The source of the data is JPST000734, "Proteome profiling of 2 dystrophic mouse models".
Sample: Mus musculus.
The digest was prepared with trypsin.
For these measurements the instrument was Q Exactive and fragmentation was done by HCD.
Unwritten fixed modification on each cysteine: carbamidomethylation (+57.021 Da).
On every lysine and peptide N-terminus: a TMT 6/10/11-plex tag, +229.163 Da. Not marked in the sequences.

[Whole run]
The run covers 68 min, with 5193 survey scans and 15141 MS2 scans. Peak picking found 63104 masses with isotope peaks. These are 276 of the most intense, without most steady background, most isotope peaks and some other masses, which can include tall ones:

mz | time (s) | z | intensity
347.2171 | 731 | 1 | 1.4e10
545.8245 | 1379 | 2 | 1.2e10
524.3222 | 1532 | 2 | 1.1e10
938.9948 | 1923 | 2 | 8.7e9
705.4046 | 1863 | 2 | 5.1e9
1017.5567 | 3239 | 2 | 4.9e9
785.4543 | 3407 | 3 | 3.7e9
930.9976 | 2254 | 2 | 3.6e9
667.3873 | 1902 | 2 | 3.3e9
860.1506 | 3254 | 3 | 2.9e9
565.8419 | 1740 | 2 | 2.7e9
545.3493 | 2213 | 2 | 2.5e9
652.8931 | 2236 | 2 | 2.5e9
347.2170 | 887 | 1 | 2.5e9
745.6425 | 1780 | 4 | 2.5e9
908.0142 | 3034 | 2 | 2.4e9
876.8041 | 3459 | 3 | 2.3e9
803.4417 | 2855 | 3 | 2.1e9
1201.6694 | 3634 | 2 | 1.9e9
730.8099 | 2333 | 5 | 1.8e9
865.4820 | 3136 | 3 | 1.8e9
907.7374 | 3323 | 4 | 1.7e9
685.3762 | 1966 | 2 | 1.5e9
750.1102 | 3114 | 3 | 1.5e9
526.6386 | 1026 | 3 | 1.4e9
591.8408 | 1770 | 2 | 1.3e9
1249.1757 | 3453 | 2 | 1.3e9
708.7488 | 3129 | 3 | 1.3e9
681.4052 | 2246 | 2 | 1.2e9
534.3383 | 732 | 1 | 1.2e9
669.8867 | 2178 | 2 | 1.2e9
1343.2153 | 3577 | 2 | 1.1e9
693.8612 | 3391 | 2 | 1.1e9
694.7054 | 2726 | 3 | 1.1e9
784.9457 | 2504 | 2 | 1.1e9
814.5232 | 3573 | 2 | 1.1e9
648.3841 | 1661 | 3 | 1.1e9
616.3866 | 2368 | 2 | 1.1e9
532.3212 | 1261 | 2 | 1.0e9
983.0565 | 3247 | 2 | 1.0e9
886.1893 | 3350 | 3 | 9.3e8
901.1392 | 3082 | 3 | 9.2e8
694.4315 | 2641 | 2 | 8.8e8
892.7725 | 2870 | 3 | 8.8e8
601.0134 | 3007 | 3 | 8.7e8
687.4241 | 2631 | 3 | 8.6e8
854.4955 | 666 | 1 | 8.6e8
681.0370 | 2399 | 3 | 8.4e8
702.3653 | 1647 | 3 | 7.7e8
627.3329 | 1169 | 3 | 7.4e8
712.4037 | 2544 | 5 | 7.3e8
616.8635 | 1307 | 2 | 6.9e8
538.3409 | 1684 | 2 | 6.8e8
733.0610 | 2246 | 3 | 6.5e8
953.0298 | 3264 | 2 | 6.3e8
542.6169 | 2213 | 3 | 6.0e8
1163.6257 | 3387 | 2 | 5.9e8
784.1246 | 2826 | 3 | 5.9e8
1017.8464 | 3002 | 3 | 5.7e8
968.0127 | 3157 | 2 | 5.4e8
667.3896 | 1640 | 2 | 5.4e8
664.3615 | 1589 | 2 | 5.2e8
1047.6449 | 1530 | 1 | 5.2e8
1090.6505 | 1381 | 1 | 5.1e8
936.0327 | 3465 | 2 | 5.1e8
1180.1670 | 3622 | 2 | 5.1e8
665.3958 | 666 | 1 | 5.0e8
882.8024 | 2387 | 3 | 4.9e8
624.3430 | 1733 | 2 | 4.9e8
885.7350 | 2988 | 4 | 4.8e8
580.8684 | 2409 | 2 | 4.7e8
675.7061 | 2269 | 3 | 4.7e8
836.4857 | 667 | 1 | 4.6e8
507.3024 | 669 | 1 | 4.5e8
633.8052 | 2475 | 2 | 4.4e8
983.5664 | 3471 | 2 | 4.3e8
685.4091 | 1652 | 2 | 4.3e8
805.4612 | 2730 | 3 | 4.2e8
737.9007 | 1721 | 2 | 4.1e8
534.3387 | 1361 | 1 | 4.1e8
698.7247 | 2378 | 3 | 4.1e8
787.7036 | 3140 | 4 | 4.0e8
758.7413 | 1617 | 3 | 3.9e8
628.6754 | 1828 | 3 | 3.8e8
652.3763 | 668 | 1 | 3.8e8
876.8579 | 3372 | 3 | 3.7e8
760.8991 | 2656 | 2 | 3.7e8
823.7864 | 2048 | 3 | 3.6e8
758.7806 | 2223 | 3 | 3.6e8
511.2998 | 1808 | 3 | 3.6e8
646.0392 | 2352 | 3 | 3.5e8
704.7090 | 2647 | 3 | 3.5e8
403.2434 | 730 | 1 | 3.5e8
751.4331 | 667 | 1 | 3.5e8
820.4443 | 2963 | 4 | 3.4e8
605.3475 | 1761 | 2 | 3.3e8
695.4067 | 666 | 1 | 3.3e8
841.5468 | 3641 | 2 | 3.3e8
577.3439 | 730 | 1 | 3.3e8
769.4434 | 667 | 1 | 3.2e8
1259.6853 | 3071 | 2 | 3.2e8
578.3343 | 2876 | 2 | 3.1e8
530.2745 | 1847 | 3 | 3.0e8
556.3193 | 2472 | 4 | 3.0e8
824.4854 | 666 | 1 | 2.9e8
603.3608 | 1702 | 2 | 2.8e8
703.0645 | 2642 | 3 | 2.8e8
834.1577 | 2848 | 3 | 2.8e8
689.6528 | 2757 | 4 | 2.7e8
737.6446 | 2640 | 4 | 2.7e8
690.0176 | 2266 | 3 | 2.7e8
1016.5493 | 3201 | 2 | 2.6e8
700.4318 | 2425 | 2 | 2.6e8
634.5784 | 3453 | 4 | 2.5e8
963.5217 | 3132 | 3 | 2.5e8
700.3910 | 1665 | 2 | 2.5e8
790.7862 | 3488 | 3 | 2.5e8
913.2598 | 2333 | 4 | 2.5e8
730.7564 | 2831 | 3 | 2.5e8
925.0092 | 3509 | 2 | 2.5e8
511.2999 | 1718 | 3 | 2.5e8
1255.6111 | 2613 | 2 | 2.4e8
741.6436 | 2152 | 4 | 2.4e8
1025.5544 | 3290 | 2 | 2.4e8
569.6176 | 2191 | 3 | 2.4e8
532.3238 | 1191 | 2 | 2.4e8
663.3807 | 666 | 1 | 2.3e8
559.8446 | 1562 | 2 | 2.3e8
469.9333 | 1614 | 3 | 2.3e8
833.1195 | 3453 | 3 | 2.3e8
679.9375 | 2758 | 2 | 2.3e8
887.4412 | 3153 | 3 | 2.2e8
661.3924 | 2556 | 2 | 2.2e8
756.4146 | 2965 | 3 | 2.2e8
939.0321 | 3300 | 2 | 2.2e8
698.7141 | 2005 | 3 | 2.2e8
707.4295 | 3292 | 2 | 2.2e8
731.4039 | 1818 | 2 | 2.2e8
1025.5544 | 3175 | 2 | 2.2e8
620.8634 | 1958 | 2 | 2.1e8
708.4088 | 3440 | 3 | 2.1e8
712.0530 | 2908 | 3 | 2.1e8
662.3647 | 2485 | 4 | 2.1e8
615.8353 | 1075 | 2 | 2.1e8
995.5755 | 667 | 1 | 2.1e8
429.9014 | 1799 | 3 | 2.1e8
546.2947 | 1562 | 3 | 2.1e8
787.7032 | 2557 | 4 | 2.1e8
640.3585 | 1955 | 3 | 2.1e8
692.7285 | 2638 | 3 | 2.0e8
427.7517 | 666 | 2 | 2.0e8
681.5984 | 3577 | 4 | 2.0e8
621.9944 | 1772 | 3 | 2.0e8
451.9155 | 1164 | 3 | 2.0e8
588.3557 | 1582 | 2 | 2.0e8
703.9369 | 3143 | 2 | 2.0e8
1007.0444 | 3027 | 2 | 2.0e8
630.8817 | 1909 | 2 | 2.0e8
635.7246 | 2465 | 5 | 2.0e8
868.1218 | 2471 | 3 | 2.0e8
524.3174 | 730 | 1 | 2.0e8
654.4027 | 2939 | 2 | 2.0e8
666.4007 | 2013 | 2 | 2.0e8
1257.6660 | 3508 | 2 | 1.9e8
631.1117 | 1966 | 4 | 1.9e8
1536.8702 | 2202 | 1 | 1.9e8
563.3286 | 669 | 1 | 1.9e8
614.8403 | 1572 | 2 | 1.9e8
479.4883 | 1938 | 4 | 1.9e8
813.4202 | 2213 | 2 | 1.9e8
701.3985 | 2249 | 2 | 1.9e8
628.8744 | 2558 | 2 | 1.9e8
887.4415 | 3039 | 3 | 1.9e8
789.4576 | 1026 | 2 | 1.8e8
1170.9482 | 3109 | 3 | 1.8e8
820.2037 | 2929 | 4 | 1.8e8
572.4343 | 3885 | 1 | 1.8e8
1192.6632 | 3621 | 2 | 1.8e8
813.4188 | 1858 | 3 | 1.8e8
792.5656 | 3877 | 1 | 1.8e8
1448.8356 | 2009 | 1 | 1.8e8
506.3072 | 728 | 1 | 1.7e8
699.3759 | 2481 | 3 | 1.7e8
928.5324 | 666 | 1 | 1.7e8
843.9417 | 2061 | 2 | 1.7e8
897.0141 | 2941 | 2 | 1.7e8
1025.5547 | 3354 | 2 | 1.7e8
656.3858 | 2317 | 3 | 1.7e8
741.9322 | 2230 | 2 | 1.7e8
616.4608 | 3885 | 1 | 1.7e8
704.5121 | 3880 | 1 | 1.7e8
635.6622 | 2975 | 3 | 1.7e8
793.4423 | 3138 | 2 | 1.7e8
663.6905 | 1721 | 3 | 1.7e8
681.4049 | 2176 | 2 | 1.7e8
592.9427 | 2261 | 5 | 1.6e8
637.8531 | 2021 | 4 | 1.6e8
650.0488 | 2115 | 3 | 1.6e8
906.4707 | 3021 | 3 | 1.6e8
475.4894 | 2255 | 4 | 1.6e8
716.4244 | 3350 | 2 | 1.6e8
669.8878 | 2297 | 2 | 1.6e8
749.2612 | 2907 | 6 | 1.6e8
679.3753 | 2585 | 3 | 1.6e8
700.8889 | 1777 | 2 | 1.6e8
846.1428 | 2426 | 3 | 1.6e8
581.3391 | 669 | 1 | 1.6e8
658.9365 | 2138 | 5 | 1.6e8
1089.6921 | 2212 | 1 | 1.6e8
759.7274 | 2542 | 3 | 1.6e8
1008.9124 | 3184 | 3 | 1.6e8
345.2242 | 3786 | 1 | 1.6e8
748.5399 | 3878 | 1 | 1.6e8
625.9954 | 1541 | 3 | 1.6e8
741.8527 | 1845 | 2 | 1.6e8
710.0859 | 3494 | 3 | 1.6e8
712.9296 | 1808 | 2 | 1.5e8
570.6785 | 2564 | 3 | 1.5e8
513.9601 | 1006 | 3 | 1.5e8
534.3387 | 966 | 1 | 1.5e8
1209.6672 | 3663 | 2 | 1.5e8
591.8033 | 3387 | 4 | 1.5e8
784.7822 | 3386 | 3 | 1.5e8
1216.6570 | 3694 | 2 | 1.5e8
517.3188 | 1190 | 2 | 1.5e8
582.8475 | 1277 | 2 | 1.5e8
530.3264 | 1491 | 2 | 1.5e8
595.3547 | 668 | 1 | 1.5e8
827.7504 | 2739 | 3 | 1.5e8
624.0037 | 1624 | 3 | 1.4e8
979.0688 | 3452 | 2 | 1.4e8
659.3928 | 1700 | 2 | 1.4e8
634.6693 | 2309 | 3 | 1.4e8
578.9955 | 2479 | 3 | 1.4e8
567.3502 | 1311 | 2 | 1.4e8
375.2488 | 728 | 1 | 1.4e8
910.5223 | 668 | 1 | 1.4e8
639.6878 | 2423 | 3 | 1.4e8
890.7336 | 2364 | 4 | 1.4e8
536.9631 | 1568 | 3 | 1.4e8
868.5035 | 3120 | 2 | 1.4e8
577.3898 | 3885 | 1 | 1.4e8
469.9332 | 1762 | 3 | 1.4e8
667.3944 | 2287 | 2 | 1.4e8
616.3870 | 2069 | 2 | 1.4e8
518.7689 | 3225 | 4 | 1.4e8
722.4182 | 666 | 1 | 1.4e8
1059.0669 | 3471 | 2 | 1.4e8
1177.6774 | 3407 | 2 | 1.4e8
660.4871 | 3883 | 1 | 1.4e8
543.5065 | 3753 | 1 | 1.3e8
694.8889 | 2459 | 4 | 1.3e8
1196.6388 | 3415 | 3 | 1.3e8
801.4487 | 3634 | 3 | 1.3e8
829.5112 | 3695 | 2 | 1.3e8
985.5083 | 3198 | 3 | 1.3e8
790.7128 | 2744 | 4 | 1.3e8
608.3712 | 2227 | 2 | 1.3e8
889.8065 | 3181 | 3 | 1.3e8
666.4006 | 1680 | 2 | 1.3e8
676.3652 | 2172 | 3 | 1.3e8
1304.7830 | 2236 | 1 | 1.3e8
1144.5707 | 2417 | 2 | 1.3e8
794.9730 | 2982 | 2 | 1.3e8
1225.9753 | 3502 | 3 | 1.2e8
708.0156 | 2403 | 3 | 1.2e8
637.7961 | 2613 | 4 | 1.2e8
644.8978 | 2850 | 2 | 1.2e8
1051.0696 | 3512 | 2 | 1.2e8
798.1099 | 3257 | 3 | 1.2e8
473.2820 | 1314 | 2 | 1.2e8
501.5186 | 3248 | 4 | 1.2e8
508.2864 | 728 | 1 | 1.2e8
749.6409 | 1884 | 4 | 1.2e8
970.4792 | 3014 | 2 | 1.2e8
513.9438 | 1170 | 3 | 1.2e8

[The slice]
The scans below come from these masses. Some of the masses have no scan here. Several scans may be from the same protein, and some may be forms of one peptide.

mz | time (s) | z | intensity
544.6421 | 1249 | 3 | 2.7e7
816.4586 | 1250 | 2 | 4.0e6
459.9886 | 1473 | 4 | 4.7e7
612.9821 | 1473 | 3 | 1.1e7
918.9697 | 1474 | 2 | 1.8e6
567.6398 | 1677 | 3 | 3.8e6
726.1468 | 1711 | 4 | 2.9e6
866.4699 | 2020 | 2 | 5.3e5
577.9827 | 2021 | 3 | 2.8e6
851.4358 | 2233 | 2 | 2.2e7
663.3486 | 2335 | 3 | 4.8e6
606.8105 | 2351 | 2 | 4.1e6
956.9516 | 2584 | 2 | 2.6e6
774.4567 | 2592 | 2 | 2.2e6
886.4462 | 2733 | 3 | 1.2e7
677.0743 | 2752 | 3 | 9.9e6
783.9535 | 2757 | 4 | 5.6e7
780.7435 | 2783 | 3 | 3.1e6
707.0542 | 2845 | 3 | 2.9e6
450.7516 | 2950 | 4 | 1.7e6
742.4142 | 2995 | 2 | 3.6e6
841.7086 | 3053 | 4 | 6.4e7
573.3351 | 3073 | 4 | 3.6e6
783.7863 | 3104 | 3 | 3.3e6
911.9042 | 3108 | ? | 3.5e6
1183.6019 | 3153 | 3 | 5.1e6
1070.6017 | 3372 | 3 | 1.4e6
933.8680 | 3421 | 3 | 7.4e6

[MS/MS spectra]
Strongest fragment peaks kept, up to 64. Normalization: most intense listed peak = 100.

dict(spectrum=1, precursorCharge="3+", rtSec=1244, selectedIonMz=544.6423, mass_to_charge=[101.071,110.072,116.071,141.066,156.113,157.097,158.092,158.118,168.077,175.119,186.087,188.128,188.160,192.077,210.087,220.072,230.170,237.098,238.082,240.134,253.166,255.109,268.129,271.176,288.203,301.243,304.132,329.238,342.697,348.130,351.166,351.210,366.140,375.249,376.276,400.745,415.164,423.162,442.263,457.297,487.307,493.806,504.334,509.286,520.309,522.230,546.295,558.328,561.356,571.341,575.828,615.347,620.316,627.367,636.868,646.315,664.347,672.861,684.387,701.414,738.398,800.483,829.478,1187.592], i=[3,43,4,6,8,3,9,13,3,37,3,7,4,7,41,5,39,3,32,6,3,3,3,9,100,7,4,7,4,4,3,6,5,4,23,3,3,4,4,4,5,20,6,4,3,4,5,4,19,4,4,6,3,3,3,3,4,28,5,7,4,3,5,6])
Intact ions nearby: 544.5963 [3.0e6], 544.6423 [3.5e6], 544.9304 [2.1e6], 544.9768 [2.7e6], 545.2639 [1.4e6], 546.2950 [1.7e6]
Fragment ions:
288.20 → y_2
230.17 → tag ion
175.12 → y_1
672.86 → b_8(2+)
493.81 → b_5(2+)
271.18 → y_2-NH3
158.09 → y_1-NH3
329.24 → b_1
301.24 → a_1
615.35 → b_7(2+)
457.30 → b_2
664.35 → b_8-NH3(2+)
558.33 → b_6(2+)
646.32 → y_5
101.07 → imm Q
Sequences that fit:
1. VQKGDENDIR: 0.99
Source protein: Protein ATP1B4 (Atp1b4, Q99ME6)

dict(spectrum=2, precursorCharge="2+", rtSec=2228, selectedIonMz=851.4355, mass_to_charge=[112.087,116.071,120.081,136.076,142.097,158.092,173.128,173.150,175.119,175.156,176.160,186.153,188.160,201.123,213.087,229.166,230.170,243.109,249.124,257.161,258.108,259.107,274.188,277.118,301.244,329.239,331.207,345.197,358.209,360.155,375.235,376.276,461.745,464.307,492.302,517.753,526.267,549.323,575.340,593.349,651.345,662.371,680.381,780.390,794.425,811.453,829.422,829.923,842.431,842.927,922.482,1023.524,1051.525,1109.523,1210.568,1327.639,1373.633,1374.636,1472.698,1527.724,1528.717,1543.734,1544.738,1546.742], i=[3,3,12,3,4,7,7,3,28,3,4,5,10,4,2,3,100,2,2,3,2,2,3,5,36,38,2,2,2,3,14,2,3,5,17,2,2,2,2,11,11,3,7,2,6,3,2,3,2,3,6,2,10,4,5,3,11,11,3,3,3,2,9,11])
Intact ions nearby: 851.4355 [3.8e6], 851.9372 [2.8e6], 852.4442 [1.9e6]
Fragment ions:
230.17 → tag ion
329.24 → b_1
301.24 → a_1
175.12 → y_1
492.30 → b_2
375.24 → y_3
120.08 → imm F
1374.64 → y_11 13C
593.35 → b_3
651.35 → y_5
1373.63 → y_11
1051.53 → b_7
173.13 → internal TV-CO
680.38 → b_4
158.09 → y_1-NH3
922.48 → b_6
794.43 → b_5
1210.57 → y_10
464.31 → a_2
277.12 → internal EF
1109.52 → y_9
201.12 → internal TV
842.93 → p-NH3(2+)
274.19 → y_2
662.37 → b_4-H2O
257.16 → y_2-NH3
112.09 → imm R-NH3
136.08 → imm Y
1327.64 → b_9
249.12 → internal EF-CO
575.34 → b_3-H2O
358.21 → y_3-NH3
259.11 → internal EF-H2O
243.11 → internal NQ
842.43 → p-H2O(2+)
780.39 → y_6
1023.52 → a_7
258.11 → internal QE
Sequences that fit:
1. VYTSNQEFETVR: 0.99
Source protein: Ubiquitin carboxyl-terminal hydrolase 47 (Usp47, Q8BY87)

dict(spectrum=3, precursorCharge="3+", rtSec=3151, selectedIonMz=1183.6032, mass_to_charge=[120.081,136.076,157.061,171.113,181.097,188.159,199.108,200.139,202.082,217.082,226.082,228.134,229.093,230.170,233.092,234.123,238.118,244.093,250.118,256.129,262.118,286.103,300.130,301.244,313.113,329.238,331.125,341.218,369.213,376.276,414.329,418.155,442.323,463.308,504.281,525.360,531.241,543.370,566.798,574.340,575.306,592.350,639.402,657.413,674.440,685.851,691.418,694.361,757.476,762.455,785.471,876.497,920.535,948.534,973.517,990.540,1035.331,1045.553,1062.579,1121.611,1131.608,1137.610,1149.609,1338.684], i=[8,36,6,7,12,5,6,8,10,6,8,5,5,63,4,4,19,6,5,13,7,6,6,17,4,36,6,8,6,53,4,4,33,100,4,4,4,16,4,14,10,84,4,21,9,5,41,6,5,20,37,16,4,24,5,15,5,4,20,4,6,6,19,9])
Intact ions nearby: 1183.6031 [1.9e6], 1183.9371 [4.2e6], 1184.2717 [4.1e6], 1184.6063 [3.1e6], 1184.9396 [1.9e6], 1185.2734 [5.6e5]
Fragment ions:
463.31 → y_2
592.35 → y_3
230.17 → tag ion
376.28 → y_1
691.42 → y_4
785.47 → b_5
329.24 → b_1
136.08 → imm Y
442.32 → b_2
948.53 → b_6
657.41 → b_4
762.46 → y_5
1062.58 → b_7
1149.61 → b_8
238.12 → internal PTG-H2O
301.24 → a_1
543.37 → b_3
876.50 → y_6
990.54 → y_7
574.34 → y_3-H2O
256.13 → internal PTG
181.10 → internal PT-H2O
202.08 → internal NS
1338.68 → y_10
120.08 → imm F
226.08 → internal EN-H2O
200.14 → internal NI-CO
262.12 → internal NF
171.11 → internal GL
244.09 → internal EN
199.11 → internal PT
217.08 → internal SE
1137.61 → y_8
331.13 → internal SEN
369.21 → internal PTGL
300.13 → internal NNA
1131.61 → b_8-H2O
228.13 → internal NI
757.48 → a_5
973.52 → y_7-NH3
229.09 → internal NN
920.54 → a_6
418.16 → internal SSEN
414.33 → a_2
525.36 → b_3-H2O
1121.61 → a_8
639.40 → b_4-H2O
234.12 → internal NF-CO
1045.55 → b_7-NH3
313.11 → internal SEN-H2O
Sequences that fit:
1. VITNQYNSPTGLYSSENISNFNNAVESK: 0.99
Source protein: PDZ and LIM domain protein 1 (Pdlim1, O70400)

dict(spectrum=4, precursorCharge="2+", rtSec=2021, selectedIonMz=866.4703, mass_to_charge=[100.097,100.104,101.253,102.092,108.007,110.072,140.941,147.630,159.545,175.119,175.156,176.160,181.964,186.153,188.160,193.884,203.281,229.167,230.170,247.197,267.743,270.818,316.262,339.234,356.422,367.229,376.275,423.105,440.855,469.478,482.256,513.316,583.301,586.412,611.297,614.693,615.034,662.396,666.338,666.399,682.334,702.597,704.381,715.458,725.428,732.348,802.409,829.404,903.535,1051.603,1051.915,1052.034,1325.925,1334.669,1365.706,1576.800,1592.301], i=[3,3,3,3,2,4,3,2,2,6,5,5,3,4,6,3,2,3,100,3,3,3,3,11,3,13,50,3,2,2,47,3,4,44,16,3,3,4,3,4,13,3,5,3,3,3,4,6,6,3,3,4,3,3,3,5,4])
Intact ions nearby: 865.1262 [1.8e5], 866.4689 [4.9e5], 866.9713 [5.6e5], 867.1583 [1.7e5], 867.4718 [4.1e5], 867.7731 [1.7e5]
Fragment ions:
230.17 → tag ion
376.28 → y_1
482.26 → b_2
586.41 → y_3
611.30 → b_3
367.23 → b_1
682.33 → b_4
339.23 → a_1
829.40 → b_5
903.54 → y_6
110.07 → imm H
583.30 → a_3
1365.71 → y_10
715.46 → y_4
Sequences that fit:
1. HDEAFSTEPLK: 0.99
Source protein: Kinesin-like protein KIF1B (Kif1b, Q60575) (or a close relative)

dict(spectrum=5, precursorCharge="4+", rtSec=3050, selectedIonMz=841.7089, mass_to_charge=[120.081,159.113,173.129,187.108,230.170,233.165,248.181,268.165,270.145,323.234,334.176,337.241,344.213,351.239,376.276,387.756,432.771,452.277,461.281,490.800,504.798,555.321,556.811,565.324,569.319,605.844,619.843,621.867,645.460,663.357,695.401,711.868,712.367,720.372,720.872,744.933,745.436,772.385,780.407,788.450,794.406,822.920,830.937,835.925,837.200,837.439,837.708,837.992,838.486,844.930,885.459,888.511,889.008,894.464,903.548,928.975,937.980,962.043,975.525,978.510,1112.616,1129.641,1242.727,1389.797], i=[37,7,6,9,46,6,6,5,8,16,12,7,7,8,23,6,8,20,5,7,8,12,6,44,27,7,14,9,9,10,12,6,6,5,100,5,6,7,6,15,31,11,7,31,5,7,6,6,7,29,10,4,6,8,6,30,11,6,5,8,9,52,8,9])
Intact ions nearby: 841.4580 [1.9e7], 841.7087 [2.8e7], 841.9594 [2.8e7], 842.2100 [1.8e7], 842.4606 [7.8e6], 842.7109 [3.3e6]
Fragment ions:
720.87 → b_9(2+)
1129.64 → y_7
230.17 → tag ion
565.32 → y_7(2+)
120.08 → imm F
835.93 → b_11-H2O(2+)
794.41 → b_10(2+)
928.98 → b_13-H2O(2+)
844.93 → b_11(2+)
569.32 → b_6(2+)
376.28 → y_1
452.28 → y_5(2+)
323.23 → y_3(2+)
788.45 → y_11(2+)
619.84 → b_7(2+)
334.18 → internal SVF
695.40 → y_9(2+)
937.98 → b_13(2+)
885.46 → b_12-H2O(2+)
663.36 → b_8(2+)
621.87 → y_8(2+)
1389.80 → y_9
187.11 → internal VS
645.46 → y_3
1112.62 → y_7-NH3
1242.73 → y_8
978.51 → b_14-H2O(2+)
432.77 → b_3(2+)
504.80 → b_5(2+)
894.46 → b_12(2+)
351.24 → b_2(2+)
159.11 → internal VS-CO
344.21 → b_1
838.49 → y_12(2+) 13C
387.76 → y_4(2+)
556.81 → y_7-NH3(2+)
712.37 → b_9-H2O(2+) 13C
837.99 → y_12(2+)
889.01 → y_13(2+) 13C
962.04 → y_14(2+)
745.44 → y_10(2+) 13C
711.87 → b_9-H2O(2+)
903.55 → y_5
461.28 → b_4(2+)
744.93 → y_10(2+)
837.20 → p-NH3(4+)
888.51 → y_13(2+)
Sequences that fit:
1. NKYGSETSDFTVSVFIPEEELRK at M+1: 0.99
Source protein: Myomesin-1 (Myom1, Q62234)

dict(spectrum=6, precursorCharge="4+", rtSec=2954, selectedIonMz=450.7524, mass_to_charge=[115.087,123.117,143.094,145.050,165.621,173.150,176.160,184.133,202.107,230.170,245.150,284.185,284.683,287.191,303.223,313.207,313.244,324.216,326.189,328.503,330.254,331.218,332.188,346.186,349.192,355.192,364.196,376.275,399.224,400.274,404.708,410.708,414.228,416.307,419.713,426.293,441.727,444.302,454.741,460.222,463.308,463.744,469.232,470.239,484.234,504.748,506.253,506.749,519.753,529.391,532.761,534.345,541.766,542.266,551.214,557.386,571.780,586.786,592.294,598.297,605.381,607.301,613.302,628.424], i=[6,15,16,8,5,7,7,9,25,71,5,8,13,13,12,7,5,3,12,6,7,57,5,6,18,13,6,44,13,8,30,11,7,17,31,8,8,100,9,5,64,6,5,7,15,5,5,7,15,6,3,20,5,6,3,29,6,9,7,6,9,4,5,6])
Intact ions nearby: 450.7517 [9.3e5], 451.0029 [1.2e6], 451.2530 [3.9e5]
Fragment ions:
444.30 → b_2
230.17 → tag ion
463.31 → y_2
331.22 → b_1
376.28 → y_1
557.39 → b_3
534.35 → y_3
416.31 → a_2
303.22 → a_1
586.79 → y_9(2+)
605.38 → y_4
426.29 → b_2-H2O
470.24 → y_7-NH3(2+)
529.39 → a_3
628.42 → b_4
613.30 → y_10-H2O(2+)
Sequences that fit:
1. TLLASEEAIAASK, carrying a potassium ion in place of a proton (+37.956 Da) at an undetermined site: 0.90
Source protein: Myomesin-1 (Myom1, Q62234)

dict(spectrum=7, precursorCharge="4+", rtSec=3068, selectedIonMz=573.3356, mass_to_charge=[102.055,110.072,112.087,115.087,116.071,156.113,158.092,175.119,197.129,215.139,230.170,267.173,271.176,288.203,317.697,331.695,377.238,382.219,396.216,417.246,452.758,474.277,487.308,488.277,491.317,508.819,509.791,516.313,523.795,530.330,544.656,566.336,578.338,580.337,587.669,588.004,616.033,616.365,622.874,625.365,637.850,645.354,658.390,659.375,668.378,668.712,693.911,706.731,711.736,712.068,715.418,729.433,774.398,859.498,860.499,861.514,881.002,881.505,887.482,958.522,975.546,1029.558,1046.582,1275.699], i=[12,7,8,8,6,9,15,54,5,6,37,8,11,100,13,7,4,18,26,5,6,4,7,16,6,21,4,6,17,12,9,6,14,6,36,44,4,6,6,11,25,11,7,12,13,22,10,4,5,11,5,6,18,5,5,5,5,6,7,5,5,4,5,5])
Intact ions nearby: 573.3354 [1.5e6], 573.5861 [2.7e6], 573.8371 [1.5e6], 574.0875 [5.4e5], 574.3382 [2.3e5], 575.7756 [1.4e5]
Fragment ions:
288.20 → y_2
175.12 → y_1
588.00 → b_11(3+) 13C
230.17 → tag ion
587.67 → b_11(3+)
396.22 → b_4(2+)
637.85 → b_9(2+)
668.71 → b_13(3+) 13C
508.82 → y_6(2+)
774.40 → b_4-NH3
523.80 → b_7(2+)
488.28 → b_6(2+)
158.09 → y_1-NH3
668.38 → b_13(3+)
530.33 → y_4
659.38 → y_5
102.06 → imm E
645.35 → b_3-NH3
625.37 → b_12(3+)
271.18 → y_2-NH3
693.91 → y_10(2+)
544.66 → b_10(3+)
267.17 → b_2(2+)
112.09 → imm R-NH3
658.39 → y_9(2+)
887.48 → b_5-NH3
487.31 → internal KE
331.70 → b_3(2+)
580.34 → b_8(2+)
622.87 → y_8(2+)
729.43 → internal KEIE
452.76 → b_5(2+)
516.31 → b_2-NH3
881.51 → b_11(2+) 13C
566.34 → y_7(2+)
958.52 → b_6-NH3
975.55 → b_6
715.42 → internal LDKE
881.00 → b_11(2+)
417.25 → y_3
1046.58 → b_7
1029.56 → b_7-NH3
377.24 → b_1
Sequences that fit:
1. FREELAALDKEIEIR: 0.99
Source protein: Polyunsaturated fatty acid lipoxygenase ALOX15 (Alox15, P39654)

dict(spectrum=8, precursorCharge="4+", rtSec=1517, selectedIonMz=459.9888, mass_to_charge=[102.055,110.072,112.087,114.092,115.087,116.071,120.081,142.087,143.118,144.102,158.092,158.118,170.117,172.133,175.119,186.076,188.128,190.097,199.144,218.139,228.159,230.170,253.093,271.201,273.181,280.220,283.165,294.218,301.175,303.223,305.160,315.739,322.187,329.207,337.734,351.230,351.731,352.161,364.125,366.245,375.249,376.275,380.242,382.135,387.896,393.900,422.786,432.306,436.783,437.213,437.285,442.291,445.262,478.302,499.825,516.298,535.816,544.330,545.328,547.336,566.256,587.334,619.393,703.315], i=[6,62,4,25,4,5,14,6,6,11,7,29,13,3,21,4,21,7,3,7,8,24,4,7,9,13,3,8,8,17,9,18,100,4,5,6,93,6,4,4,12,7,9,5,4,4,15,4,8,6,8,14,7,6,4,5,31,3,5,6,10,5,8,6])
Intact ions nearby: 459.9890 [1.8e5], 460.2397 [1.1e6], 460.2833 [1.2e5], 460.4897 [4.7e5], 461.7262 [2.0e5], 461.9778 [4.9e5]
Fragment ions:
322.19 → y_2
351.73 → b_2(2+)
110.07 → imm H
230.17 → tag ion
175.12 → y_1
120.08 → imm F
566.26 → y_4
380.24 → b_3(2+)
305.16 → y_2-NH3
437.29 → b_4(2+) 13C
436.78 → b_4(2+)
294.22 → b_1(2+)
158.09 → y_1-NH3
703.32 → y_5
352.16 → y_5(2+)
437.21 → y_3
102.06 → imm E
382.14 → internal DHE
112.09 → imm R-NH3
253.09 → internal DH
364.13 → internal DHE-H2O
Sequences that fit:
1. KN(deam)GLM(ox)DHEDFR: 0.99
Source protein: Alpha-actinin-2 (Actn2, Q9JI91)

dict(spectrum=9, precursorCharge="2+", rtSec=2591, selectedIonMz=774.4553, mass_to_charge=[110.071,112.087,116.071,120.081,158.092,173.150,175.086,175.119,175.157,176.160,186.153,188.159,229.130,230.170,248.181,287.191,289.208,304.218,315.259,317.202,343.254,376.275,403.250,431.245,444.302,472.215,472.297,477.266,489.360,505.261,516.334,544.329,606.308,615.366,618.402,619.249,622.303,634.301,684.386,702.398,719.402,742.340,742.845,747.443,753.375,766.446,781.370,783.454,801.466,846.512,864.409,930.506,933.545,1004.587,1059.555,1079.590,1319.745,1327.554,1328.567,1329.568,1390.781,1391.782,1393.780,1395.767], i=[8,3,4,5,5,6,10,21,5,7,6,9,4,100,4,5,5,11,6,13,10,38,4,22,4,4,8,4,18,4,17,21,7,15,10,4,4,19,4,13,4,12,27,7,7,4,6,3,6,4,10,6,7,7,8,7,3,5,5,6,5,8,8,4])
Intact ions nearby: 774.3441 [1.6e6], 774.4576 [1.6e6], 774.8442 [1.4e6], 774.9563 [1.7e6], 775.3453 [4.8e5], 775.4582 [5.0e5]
Fragment ions:
230.17 → tag ion
376.28 → y_1
431.25 → b_2
544.33 → b_3
489.36 → y_2
516.33 → a_3
615.37 → b_4
317.20 → b_1
702.40 → b_5
618.40 → y_3
1059.56 → b_8
933.55 → y_6
1004.59 → y_7
747.44 → y_4
930.51 → b_7
801.47 → b_6
289.21 → a_1
403.25 → a_2
684.39 → b_5-H2O
846.51 → y_5
783.45 → b_6-H2O
Sequences that fit:
1. SNLASVEELK: 0.99
Source protein: Pyruvate dehydrogenase E1 component subunit alpha, somatic form, mitochondrial (Pdha1, P35486)

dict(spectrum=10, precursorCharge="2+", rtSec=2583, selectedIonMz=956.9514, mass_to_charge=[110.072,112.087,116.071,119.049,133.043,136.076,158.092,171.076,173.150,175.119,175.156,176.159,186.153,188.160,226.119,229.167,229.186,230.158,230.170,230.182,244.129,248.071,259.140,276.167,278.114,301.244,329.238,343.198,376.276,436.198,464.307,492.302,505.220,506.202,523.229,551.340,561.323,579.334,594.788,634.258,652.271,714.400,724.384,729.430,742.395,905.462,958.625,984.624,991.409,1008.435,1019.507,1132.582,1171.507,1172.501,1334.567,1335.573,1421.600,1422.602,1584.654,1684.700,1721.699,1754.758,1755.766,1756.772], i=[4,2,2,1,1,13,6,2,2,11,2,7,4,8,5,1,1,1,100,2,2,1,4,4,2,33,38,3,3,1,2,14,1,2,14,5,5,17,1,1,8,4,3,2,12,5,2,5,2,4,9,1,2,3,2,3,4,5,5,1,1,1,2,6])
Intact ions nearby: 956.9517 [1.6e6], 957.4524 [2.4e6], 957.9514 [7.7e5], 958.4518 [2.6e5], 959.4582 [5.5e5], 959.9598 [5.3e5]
Fragment ions:
230.17 → tag ion
329.24 → b_1
301.24 → a_1
579.33 → b_3
492.30 → b_2
523.23 → y_4
136.08 → imm Y
742.40 → b_4
175.12 → y_1
1019.51 → b_6
652.27 → y_5
158.09 → y_1-NH3
1422.60 → y_11 13C
551.34 → a_3
561.32 → b_3-H2O
905.46 → b_5
1584.65 → y_12
276.17 → y_2
1421.60 → y_11
1008.44 → y_8
259.14 → y_2-NH3
714.40 → a_4
724.38 → b_4-H2O
464.31 → a_2
112.09 → imm R-NH3
1171.51 → y_9
991.41 → y_8-NH3
278.11 → internal YN
506.20 → y_4-NH3
1334.57 → y_10
436.20 → y_3
1132.58 → b_7
248.07 → internal SC
505.22 → y_4-H2O
133.04 → imm C(cam)
634.26 → y_5-H2O
Sequences that fit:
1. VYSYYNLEESCTR: 0.99
Source protein: Complement C3 (C3, P01027)

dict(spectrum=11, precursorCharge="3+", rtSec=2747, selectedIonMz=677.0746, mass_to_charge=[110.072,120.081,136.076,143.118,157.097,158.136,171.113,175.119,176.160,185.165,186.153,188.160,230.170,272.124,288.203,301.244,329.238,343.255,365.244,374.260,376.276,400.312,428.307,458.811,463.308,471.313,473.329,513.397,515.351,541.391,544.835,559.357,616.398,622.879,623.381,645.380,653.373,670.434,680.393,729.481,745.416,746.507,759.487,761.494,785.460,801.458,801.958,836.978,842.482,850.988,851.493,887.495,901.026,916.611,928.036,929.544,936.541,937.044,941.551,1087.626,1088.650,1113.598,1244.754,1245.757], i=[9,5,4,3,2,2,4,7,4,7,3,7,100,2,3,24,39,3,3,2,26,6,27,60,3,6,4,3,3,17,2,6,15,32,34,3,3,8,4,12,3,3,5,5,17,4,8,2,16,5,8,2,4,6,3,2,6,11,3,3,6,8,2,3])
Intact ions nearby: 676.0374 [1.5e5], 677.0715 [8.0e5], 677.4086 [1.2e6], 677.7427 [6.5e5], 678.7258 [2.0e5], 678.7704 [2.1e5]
Fragment ions:
230.17 → tag ion
458.81 → y_6(2+)
329.24 → b_1
623.38 → y_10(2+) 13C
622.88 → y_10(2+)
428.31 → b_2
376.28 → y_1
301.24 → a_1
785.46 → b_5
541.39 → b_3
842.48 → b_6
616.40 → y_3-NH3
729.48 → y_4-NH3
851.49 → y_14(2+) 13C
801.96 → y_13(2+) 13C
1113.60 → b_9
670.43 → b_4
916.61 → y_6
400.31 → a_2
850.99 → y_14(2+)
680.39 → y_11(2+)
801.46 → y_13(2+)
171.11 → internal AV
143.12 → internal AV-CO
515.35 → y_2-NH3
746.51 → y_4
941.55 → b_7
1245.76 → y_10 13C
513.40 → a_3
365.24 → y_4-NH3(2+)
544.84 → y_8(2+)
1244.75 → y_10
157.10 → internal GV
272.12 → internal DGV
Sequences that fit:
1. VVIEDGVGDAVLTRK: 0.99
Source protein: Complement C3 (C3, P01027)

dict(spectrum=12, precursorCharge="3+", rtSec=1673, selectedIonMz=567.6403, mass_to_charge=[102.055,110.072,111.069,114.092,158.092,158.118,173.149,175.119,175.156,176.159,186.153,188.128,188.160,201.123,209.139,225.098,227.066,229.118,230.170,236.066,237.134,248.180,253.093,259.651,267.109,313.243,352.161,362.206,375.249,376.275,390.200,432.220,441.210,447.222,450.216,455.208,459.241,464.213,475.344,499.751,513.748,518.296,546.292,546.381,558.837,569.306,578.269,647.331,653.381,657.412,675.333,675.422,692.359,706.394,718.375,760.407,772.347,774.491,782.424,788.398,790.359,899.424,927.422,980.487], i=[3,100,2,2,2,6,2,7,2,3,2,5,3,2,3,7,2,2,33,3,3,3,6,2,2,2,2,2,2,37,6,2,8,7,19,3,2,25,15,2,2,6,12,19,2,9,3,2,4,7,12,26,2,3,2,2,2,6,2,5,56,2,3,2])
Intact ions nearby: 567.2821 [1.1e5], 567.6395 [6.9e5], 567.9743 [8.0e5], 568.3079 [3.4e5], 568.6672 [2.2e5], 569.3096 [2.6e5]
Fragment ions:
110.07 → imm H
790.36 → b_5
376.28 → y_1
230.17 → tag ion
675.42 → y_4
464.21 → b_6(2+)
546.38 → y_3
475.34 → y_2
675.33 → b_4
546.29 → b_3
569.31 → y_8-H2O(2+)
657.41 → y_4-H2O
225.10 → internal DH-CO
447.22 → b_2
390.20 → b_1
774.49 → y_5
518.30 → a_3
253.09 → internal DH
209.14 → internal HV-CO
578.27 → b_8(2+)
927.42 → b_6
102.06 → imm E
455.21 → b_6-H2O(2+)
237.13 → internal HV
229.12 → internal VE
772.35 → b_5-H2O
201.12 → internal VE-CO
513.75 → b_7(2+)
352.16 → internal DHV
899.42 → a_6
362.21 → a_1
Sequences that fit:
1. CGVEDHVEAVK: 0.99
Source protein: Alanyl-tRNA editing protein Aarsd1 (Aarsd1, Q3THG9)

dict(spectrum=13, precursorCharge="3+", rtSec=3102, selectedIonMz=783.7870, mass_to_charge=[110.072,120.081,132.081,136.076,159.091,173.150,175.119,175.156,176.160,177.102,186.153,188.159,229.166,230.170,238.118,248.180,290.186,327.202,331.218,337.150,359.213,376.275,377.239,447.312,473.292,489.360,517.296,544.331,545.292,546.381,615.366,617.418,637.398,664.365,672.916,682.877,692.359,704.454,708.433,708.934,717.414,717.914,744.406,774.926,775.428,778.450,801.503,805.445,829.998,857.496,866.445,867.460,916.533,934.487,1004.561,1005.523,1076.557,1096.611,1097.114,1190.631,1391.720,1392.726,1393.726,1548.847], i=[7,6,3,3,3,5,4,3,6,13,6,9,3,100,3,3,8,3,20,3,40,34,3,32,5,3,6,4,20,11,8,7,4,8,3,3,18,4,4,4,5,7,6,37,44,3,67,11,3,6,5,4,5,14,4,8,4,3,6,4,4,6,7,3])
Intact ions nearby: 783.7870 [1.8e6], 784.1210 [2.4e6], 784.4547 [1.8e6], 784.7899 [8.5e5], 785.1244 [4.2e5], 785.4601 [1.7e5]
Fragment ions:
230.17 → tag ion
801.50 → y_6
775.43 → b_9(2+) 13C
359.21 → b_1
774.93 → b_9(2+)
376.28 → y_1
447.31 → y_2
331.22 → a_1
545.29 → b_2
692.36 → b_3
934.49 → b_5
805.45 → b_4
546.38 → y_3
1005.52 → b_6
615.37 → internal AAKD
664.37 → a_3
617.42 → y_4
717.91 → b_8(2+) 13C
120.08 → imm F
517.30 → a_2
916.53 → y_7
473.29 → internal KD
717.41 → b_8(2+)
637.40 → y_8(2+)
1076.56 → b_7
544.33 → internal AKD
704.45 → y_5
708.93 → y_10(2+) 13C
708.43 → y_10(2+)
672.92 → y_9(2+)
1548.85 → b_9
159.09 → imm W
Sequences that fit:
1. EWFLEAAKDPSAVAK: 0.99
Source protein: Glucose-6-phosphate isomerase (Gpi, P06745)

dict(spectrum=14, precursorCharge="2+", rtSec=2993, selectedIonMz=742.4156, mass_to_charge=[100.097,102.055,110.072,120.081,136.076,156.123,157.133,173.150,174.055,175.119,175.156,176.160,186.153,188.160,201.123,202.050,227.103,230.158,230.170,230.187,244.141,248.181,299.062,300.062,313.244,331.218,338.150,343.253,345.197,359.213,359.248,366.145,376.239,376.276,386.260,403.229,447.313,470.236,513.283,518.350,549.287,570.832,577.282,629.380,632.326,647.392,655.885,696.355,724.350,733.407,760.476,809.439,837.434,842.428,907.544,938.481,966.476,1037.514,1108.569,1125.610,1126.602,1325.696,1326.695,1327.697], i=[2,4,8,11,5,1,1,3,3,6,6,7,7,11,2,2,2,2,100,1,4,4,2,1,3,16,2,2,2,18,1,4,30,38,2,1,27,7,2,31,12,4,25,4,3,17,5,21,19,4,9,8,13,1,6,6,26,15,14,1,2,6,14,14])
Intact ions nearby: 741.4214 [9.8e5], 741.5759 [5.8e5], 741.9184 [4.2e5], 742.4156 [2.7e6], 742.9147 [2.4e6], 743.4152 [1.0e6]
Compared with scan 13, this peptide measures about 865.52 Da lighter. Recurring here: that scan's b_1, y_1 and y_2.
Fragment ions:
230.17 → tag ion
376.28 → y_1
518.35 → y_3
447.31 → y_2
966.48 → b_5
577.28 → b_2
696.36 → a_3
724.35 → b_3
359.21 → b_1
647.39 → y_4
331.22 → a_1
1037.51 → b_6
837.43 → b_4
549.29 → a_2
120.08 → imm F
760.48 → y_5
809.44 → a_4
907.54 → y_6
938.48 → a_5
366.15 → internal W(diox)F
629.38 → y_4-H2O
102.06 → imm E
733.41 → p-H2O(2+)
338.15 → internal W(diox)F-CO
1125.61 → y_7
359.25 → y_1-NH3
Sequences that fit:
1. EW(diox)FLEAAK: 0.90
Source protein: Glucose-6-phosphate isomerase (Gpi, P06745)

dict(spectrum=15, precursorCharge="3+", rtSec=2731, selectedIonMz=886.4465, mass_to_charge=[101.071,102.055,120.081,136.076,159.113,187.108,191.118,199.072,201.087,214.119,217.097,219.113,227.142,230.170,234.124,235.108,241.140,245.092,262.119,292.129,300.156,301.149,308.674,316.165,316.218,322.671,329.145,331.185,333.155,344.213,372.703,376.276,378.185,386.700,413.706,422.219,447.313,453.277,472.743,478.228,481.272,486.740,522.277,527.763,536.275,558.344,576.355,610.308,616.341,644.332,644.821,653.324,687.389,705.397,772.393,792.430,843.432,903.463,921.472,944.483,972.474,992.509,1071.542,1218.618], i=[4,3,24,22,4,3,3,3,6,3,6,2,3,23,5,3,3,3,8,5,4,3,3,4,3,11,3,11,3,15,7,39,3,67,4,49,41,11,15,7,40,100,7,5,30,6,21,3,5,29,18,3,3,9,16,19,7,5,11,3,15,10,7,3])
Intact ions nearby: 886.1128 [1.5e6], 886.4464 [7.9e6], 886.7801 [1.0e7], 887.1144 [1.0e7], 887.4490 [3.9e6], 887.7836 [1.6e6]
Fragment ions:
486.74 → b_6(2+)
386.70 → b_4(2+)
422.22 → b_5(2+)
447.31 → y_2
481.27 → b_2
376.28 → y_1
536.28 → b_7(2+)
644.33 → b_3
120.08 → imm F
230.17 → tag ion
136.08 → imm Y
576.36 → y_3
792.43 → y_5
772.39 → b_4
972.47 → b_6
344.21 → b_1
453.28 → a_2
921.47 → y_6
322.67 → b_3(2+)
992.51 → y_7
705.40 → y_4
262.12 → internal NF
478.23 → b_6-NH3(2+)
1071.54 → b_7
843.43 → b_5
201.09 → internal AE
217.10 → internal FS-H2O
558.34 → y_3-H2O
292.13 → internal YQ
616.34 → a_3
234.12 → internal NF-CO
903.46 → y_6-H2O
527.76 → b_7-NH3(2+)
159.11 → internal SV-CO
413.71 → b_5-NH3(2+)
300.16 → internal AEV
101.07 → imm Q
214.12 → internal VN
241.14 → b_2(2+)
329.15 → internal QAE
378.19 → b_4-NH3(2+)
235.11 → internal FS
301.15 → internal SVN
1218.62 → b_8
687.39 → y_4-H2O
316.22 → a_1
102.06 → imm E
191.12 → internal FA-CO
944.48 → a_6
333.16 → internal NFA
653.32 → b_9(2+)
187.11 → internal SV
219.11 → internal FA
Sequences that fit:
1. NHYQAEVFSVNFAESEEAK: 0.99
Source protein: Alpha-1-antitrypsin 1-5 (Serpina1e, Q00898) (or a close relative)

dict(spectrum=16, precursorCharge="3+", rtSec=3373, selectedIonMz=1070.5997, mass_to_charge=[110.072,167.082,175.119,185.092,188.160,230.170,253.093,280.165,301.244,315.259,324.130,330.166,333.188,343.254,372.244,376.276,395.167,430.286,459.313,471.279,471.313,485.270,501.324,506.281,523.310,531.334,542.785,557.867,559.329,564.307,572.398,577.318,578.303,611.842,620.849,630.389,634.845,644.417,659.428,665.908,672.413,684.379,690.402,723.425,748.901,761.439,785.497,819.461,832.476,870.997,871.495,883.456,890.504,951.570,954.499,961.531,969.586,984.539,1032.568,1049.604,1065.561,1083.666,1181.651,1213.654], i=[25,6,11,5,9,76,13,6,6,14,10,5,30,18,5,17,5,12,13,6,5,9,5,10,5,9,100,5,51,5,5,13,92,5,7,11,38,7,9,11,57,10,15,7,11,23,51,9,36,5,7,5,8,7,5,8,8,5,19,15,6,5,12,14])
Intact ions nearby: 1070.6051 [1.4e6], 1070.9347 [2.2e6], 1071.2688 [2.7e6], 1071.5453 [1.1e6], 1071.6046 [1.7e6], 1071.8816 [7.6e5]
Fragment ions:
230.17 → tag ion
672.41 → b_4
785.50 → b_5
559.33 → b_3
333.19 → y_3
343.25 → b_1
1213.65 → y_11
315.26 → a_1
430.29 → b_2
175.12 → y_1
531.33 → a_3
969.59 → b_7
644.42 → a_4
951.57 → b_7-H2O
330.17 → internal SEL
Sequences that fit:
1. ISELLPSLPPESM(ox)KPLLNSQLDASR: 0.90
Source protein: Family with sequence similarity 98, member C (Fam98c, E9PYD1)
Further peaks fit a co-eluting peptide: FEALAAHDALVELSGAM(ox)NTAACSLM(ox)K, 3+, precursor 1071.21. Ions: y_1 376.28, b_2 506.28, y_2 523.31, b_3 577.32, b_4 690.40, y_4 723.43, b_5 761.44, b_6 832.48, y_5 883.46, y_6 954.50

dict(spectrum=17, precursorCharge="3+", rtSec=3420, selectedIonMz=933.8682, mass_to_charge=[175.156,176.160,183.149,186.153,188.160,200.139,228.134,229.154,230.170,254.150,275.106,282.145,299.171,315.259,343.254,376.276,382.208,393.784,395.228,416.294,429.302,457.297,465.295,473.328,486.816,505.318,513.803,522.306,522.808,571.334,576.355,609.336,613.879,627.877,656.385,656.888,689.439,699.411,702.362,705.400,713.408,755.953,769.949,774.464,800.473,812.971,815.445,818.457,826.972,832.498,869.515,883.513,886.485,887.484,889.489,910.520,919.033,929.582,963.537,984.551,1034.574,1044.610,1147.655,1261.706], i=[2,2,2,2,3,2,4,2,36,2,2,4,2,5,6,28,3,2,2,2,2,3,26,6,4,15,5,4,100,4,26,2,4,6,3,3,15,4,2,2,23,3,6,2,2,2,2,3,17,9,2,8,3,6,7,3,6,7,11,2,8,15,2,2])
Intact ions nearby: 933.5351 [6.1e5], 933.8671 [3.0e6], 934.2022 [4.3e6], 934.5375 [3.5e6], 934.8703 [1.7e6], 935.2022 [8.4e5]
Fragment ions:
522.81 → b_5(2+)
230.17 → tag ion
376.28 → y_1
576.36 → y_3
465.30 → b_4(2+)
713.41 → b_9(2+)
826.97 → b_11(2+)
505.32 → y_2
689.44 → y_4
1044.61 → b_5
963.54 → y_6
832.50 → y_5
1034.57 → y_7
883.51 → b_12(2+)
929.58 → b_4
343.25 → b_1
627.88 → b_7(2+)
919.03 → b_13(2+)
769.95 → b_10(2+)
513.80 → b_5-H2O(2+)
315.26 → a_1
228.13 → internal NI
571.33 → b_6(2+)
656.89 → b_8(2+) 13C
656.39 → b_8(2+)
818.46 → b_11-NH3(2+)
457.30 → b_2
910.52 → b_13-NH3(2+)
382.21 → internal PIGN
1261.71 → y_9
702.36 → internal NKDD
299.17 → internal NLA
984.55 → b_14(2+)
200.14 → internal NI-CO
429.30 → a_2
1147.66 → y_8
275.11 → internal ME(me)
609.34 → internal PIGNIN
Sequences that fit:
1. LNKDDPIGNINLAME(me)IAEK: 0.90
Source protein: Alpha-actinin-2 (Actn2, Q9JI91)

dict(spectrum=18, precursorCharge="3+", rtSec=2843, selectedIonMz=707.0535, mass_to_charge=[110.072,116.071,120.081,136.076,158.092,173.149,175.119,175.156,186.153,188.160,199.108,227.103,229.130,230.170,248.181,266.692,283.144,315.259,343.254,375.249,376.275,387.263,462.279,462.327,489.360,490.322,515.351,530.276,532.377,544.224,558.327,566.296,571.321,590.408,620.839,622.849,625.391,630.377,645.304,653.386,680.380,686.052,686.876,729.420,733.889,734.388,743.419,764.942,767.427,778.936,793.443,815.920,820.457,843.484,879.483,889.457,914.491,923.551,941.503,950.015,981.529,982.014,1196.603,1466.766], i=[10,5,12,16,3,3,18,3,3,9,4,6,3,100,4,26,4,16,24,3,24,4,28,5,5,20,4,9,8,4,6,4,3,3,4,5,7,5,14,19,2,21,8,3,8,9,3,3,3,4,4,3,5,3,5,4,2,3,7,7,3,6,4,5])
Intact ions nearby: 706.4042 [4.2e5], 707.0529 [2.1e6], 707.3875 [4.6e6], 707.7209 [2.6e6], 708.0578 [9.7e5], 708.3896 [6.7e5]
Fragment ions:
230.17 → tag ion
462.28 → y_5(2+)
266.69 → y_2(2+)
343.25 → b_1
376.28 → y_1
490.32 → b_2
653.39 → b_3
315.26 → a_1
136.08 → imm Y
120.08 → imm F
734.39 → y_10(2+) 13C
532.38 → y_2
733.89 → y_10(2+)
625.39 → a_3
227.10 → internal PE
630.38 → y_3-NH3
462.33 → a_2
1466.77 → y_10
879.48 → b_5
793.44 → y_4-NH3
515.35 → y_2-NH3
544.22 → internal PETTD
199.11 → internal PE-CO
620.84 → y_8(2+)
1196.60 → b_8
923.55 → y_5
Sequences that fit:
1. IFYPETTDIYDRK: 0.99
Source protein: Ras GTPase-activating-like protein IQGAP1 (Iqgap1, Q9JKF1)

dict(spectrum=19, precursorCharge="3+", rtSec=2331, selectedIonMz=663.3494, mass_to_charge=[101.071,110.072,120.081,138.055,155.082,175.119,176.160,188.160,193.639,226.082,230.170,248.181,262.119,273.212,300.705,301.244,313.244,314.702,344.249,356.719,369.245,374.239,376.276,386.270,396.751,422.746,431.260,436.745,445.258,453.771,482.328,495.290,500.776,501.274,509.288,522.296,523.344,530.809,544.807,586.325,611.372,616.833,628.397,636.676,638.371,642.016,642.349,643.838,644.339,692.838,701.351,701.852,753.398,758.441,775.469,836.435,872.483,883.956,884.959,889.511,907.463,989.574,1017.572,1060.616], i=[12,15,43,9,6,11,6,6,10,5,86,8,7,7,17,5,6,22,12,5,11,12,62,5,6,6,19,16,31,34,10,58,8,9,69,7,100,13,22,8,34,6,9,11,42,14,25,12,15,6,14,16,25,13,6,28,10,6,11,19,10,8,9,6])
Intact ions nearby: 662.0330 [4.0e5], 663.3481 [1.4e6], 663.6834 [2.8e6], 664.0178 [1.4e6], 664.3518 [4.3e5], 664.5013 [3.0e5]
Fragment ions:
523.34 → y_2
230.17 → tag ion
509.29 → b_6(2+)
376.28 → y_1
120.08 → imm F
638.37 → y_3
611.37 → b_3-NH3
445.26 → b_5(2+)
836.44 → y_5-CH4SO
753.40 → y_4
642.35 → p-CH4SO(3+) 13C
314.70 → b_3(2+)
544.81 → b_7(2+)
889.51 → b_5
436.75 → b_5-NH3(2+)
642.02 → p-CH4SO(3+)
758.44 → b_4-NH3
101.07 → imm Q
872.48 → b_5-NH3
193.64 → b_1(2+)
482.33 → b_2-NH3
1017.57 → b_6
628.40 → b_3
501.27 → b_6-NH3(2+) 13C
989.57 → a_6
500.78 → b_6-NH3(2+)
262.12 → internal FN
775.47 → b_4
386.27 → b_1
Sequences that fit:
1. RLEFNQAM(ox)DDFK: 0.99
Source protein: CUE domain-containing protein 1 (Cuedc1, Q8R3V6)

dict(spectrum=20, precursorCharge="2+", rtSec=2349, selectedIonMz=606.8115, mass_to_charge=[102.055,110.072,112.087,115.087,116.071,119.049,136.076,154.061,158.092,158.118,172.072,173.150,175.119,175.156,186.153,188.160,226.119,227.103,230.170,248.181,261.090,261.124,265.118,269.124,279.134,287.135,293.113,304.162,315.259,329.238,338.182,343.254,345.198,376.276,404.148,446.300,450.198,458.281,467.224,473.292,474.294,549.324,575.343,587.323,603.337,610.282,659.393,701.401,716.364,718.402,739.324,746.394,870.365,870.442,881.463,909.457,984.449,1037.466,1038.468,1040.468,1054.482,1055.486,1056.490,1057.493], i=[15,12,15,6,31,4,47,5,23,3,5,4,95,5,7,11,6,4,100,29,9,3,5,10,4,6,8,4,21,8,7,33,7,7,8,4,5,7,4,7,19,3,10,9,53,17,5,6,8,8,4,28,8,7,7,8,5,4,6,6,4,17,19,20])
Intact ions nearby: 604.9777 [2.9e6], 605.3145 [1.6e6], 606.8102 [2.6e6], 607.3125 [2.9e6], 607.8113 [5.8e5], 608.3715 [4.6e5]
Fragment ions:
230.17 → tag ion
175.12 → y_1
603.34 → b_3
136.08 → imm Y
343.25 → b_1
746.39 → b_4
158.09 → y_1-NH3
315.26 → a_1
474.29 → b_2
610.28 → y_4
112.09 → imm R-NH3
102.06 → imm E
575.34 → a_3
261.09 → internal ME
870.37 → y_6
909.46 → b_5
404.15 → internal MEE(me)
718.40 → a_4
293.11 → internal YE
881.46 → a_5
287.14 → y_2-NH3
265.12 → internal YE-CO
450.20 → y_3-NH3
446.30 → a_2
304.16 → y_2
467.22 → y_3
739.32 → y_5
Sequences that fit:
1. LMEE(me)YER: 0.90
Source protein: Alpha-actinin-2 (Actn2, Q9JI91)

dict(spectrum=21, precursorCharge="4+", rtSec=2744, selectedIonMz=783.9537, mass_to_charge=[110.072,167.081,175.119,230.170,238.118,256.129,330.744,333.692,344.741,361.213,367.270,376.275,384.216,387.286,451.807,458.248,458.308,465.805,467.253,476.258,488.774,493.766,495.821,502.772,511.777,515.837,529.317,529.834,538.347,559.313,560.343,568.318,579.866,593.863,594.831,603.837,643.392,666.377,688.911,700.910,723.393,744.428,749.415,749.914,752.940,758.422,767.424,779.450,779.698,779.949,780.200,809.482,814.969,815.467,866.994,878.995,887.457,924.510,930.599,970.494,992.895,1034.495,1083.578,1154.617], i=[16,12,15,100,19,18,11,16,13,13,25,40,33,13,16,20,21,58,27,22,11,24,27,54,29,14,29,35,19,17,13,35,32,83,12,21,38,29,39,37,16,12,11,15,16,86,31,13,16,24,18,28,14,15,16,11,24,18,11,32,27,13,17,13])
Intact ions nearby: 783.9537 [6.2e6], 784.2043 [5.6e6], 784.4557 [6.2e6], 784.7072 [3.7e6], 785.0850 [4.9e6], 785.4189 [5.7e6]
Fragment ions:
230.17 → tag ion
376.28 → y_1
688.91 → y_8(2+)
495.82 → y_4(2+)
367.27 → y_2(2+)
779.95 → p-NH3(4+) 13C2
780.20 → p-NH3(4+) 13C3
779.70 → p-NH3(4+) 13C
560.34 → y_5(2+)
779.45 → p-NH3(4+)
744.43 → y_9-H2O(2+)
Sequences that fit:
1. VKLEQQVDDLEGSLEQEKK at M+1: 0.20
2. VKLEQQ(deam)VDDLEGSLEQEKK: 0.05
3. VKLEQ(deam)QVDDLEGSLEQEKK: 0.05
4. anything else: 0.70
Source protein: Myosin-7 (Myh7, Q91Z83) (or a close relative), if the peptide is right

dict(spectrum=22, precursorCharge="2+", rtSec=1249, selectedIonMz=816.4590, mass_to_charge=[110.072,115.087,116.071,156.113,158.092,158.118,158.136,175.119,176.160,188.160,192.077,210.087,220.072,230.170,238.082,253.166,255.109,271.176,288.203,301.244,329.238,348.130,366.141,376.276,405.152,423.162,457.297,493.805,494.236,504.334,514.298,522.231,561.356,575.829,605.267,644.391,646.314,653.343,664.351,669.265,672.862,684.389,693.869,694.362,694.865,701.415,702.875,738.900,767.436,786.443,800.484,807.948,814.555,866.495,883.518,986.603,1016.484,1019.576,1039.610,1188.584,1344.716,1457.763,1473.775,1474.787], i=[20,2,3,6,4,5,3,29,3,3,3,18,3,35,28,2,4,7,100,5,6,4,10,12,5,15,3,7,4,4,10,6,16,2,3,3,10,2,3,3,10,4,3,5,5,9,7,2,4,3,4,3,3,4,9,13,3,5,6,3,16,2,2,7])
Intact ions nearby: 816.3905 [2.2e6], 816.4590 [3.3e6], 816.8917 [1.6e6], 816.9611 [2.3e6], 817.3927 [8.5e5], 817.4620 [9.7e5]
The same neutral mass as scan 1, at another charge and at about the same time. Recurring here: that scan's b_1, b_2, b_5(2+), b_8(2+), y_1, y_2 and y_5.
Fragment ions:
288.20 → y_2
230.17 → tag ion
175.12 → y_1
1344.72 → b_8
986.60 → b_5
672.86 → b_8(2+)
646.31 → y_5
271.18 → y_2-NH3
493.81 → b_5(2+)
329.24 → b_1
301.24 → a_1
158.09 → y_1-NH3
457.30 → b_2
807.95 → p-NH3(2+)
814.56 → b_3
664.35 → b_8-NH3(2+)
Sequences that fit:
1. VQKGDENDIR: 0.99
Source protein: Protein ATP1B4 (Atp1b4, Q99ME6)

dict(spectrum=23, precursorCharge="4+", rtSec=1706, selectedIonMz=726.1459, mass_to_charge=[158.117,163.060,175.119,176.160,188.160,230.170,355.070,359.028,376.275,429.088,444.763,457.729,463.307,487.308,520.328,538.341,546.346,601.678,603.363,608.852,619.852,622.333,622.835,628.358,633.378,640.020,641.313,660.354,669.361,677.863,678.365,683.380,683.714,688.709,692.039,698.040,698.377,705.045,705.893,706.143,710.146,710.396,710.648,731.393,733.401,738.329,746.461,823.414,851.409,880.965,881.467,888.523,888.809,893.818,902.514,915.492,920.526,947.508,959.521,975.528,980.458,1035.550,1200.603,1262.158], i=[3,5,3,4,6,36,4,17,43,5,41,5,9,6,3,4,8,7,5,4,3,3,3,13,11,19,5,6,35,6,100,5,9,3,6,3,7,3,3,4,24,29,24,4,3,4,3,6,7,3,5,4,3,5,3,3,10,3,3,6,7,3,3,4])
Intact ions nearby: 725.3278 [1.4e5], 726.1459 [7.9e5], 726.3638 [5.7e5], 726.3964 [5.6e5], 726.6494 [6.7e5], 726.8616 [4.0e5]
Fragment ions:
376.28 → y_1
444.76 → b_4(2+)
230.17 → tag ion
710.40 → p-CH4SO(4+) 13C
710.65 → p-CH4SO(4+) 13C2
710.15 → p-CH4SO(4+)
640.02 → b_11(3+)
633.38 → y_4-CH4SO
920.53 → y_7-CH4SO
463.31 → y_2
546.35 → y_3-CH4SO
698.38 → b_13(3+) 13C
601.68 → b_10(3+)
888.52 → b_4
608.85 → b_7(2+)
746.46 → y_5-CH4SO
698.04 → b_13(3+)
1035.55 → y_8-CH4SO
959.52 → b_11(2+)
Sequences that fit:
1. GKEDISQNKDDSSLSM(ox)SK: 0.90
Source protein: Oxysterol-binding protein-related protein 8 (Osbpl8, B9EJ86)

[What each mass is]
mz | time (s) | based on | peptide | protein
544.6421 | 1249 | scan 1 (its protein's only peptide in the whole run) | VQKGDENDIR | Atp1b4 (rests on one peptide)
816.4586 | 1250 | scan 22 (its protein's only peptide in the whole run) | VQKGDENDIR | Atp1b4 (rests on one peptide)
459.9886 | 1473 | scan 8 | KN(deam)GLM(ox)DHEDFR | Actn2
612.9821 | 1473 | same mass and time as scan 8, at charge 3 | KN(deam)GLM(ox)DHEDFR | Actn2
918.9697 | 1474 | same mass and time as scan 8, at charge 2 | KN(deam)GLM(ox)DHEDFR | Actn2
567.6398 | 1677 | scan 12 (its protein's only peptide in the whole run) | CGVEDHVEAVK | Aarsd1 (rests on one peptide)
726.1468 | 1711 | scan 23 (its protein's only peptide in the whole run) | GKEDISQNKDDSSLSM(ox)SK | Osbpl8 (rests on one peptide)
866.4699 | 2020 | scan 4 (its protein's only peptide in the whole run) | HDEAFSTEPLK | Kif1b (or a close relative) (rests on one peptide)
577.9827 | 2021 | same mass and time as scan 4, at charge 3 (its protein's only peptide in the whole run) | HDEAFSTEPLK | Kif1b (or a close relative) (rests on one peptide)
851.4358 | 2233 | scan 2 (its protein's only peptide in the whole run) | VYTSNQEFETVR | Usp47 (rests on one peptide)
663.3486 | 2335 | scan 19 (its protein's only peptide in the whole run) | RLEFNQAM(ox)DDFK | Cuedc1 (rests on one peptide)
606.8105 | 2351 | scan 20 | LMEE(me)YER | Actn2
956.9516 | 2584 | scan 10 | VYSYYNLEESCTR | C3
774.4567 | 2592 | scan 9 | SNLASVEELK | Pdha1
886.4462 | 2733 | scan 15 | NHYQAEVFSVNFAESEEAK | Serpina1e (or a close relative)
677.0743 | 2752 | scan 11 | VVIEDGVGDAVLTRK | C3
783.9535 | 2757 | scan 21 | VKLEQQVDDLEGSLEQEKK at M+1 (only a guess) | Myh7 (or a close relative), if the peptide is right
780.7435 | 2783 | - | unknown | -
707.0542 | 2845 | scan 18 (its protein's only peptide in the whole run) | IFYPETTDIYDRK | Iqgap1 (rests on one peptide)
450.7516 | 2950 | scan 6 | TLLASEEAIAASK, carrying a potassium ion in place of a proton (+37.956 Da) at an undetermined site | Myom1
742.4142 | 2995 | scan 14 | EW(diox)FLEAAK | Gpi
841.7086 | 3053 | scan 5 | NKYGSETSDFTVSVFIPEEELRK at M+1 | Myom1
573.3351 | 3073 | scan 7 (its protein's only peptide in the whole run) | FREELAALDKEIEIR | Alox15 (rests on one peptide)
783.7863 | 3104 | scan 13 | EWFLEAAKDPSAVAK | Gpi
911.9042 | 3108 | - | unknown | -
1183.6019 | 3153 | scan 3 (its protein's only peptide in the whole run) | VITNQYNSPTGLYSSENISNFNNAVESK | Pdlim1 (rests on one peptide)
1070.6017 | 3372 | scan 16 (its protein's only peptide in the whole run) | ISELLPSLPPESM(ox)KPLLNSQLDASR | Fam98c (rests on one peptide)
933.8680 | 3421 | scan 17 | LNKDDPIGNINLAME(me)IAEK | Actn2

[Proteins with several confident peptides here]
- Scans 5 and 6: 2 peptides of Myomesin-1 (Myom1, Q62234). These scans cover residues 181-193 and 1632-1654 of its 1667 residues.
- Scans 8, 17 and 20: 3 peptides of Alpha-actinin-2 (Actn2, Q9JI91). These scans cover residues 203-221, 282-288 and 769-779 of its 894 residues.
- Scans 10 and 11: 2 peptides of Complement C3 (C3, P01027). These scans cover residues 292-306 and 1479-1491 of its 1663 residues.
- Scans 13 and 14: 2 peptides of Glucose-6-phosphate isomerase (Gpi, P06745). These scans cover residues 227-241 of its 558 residues.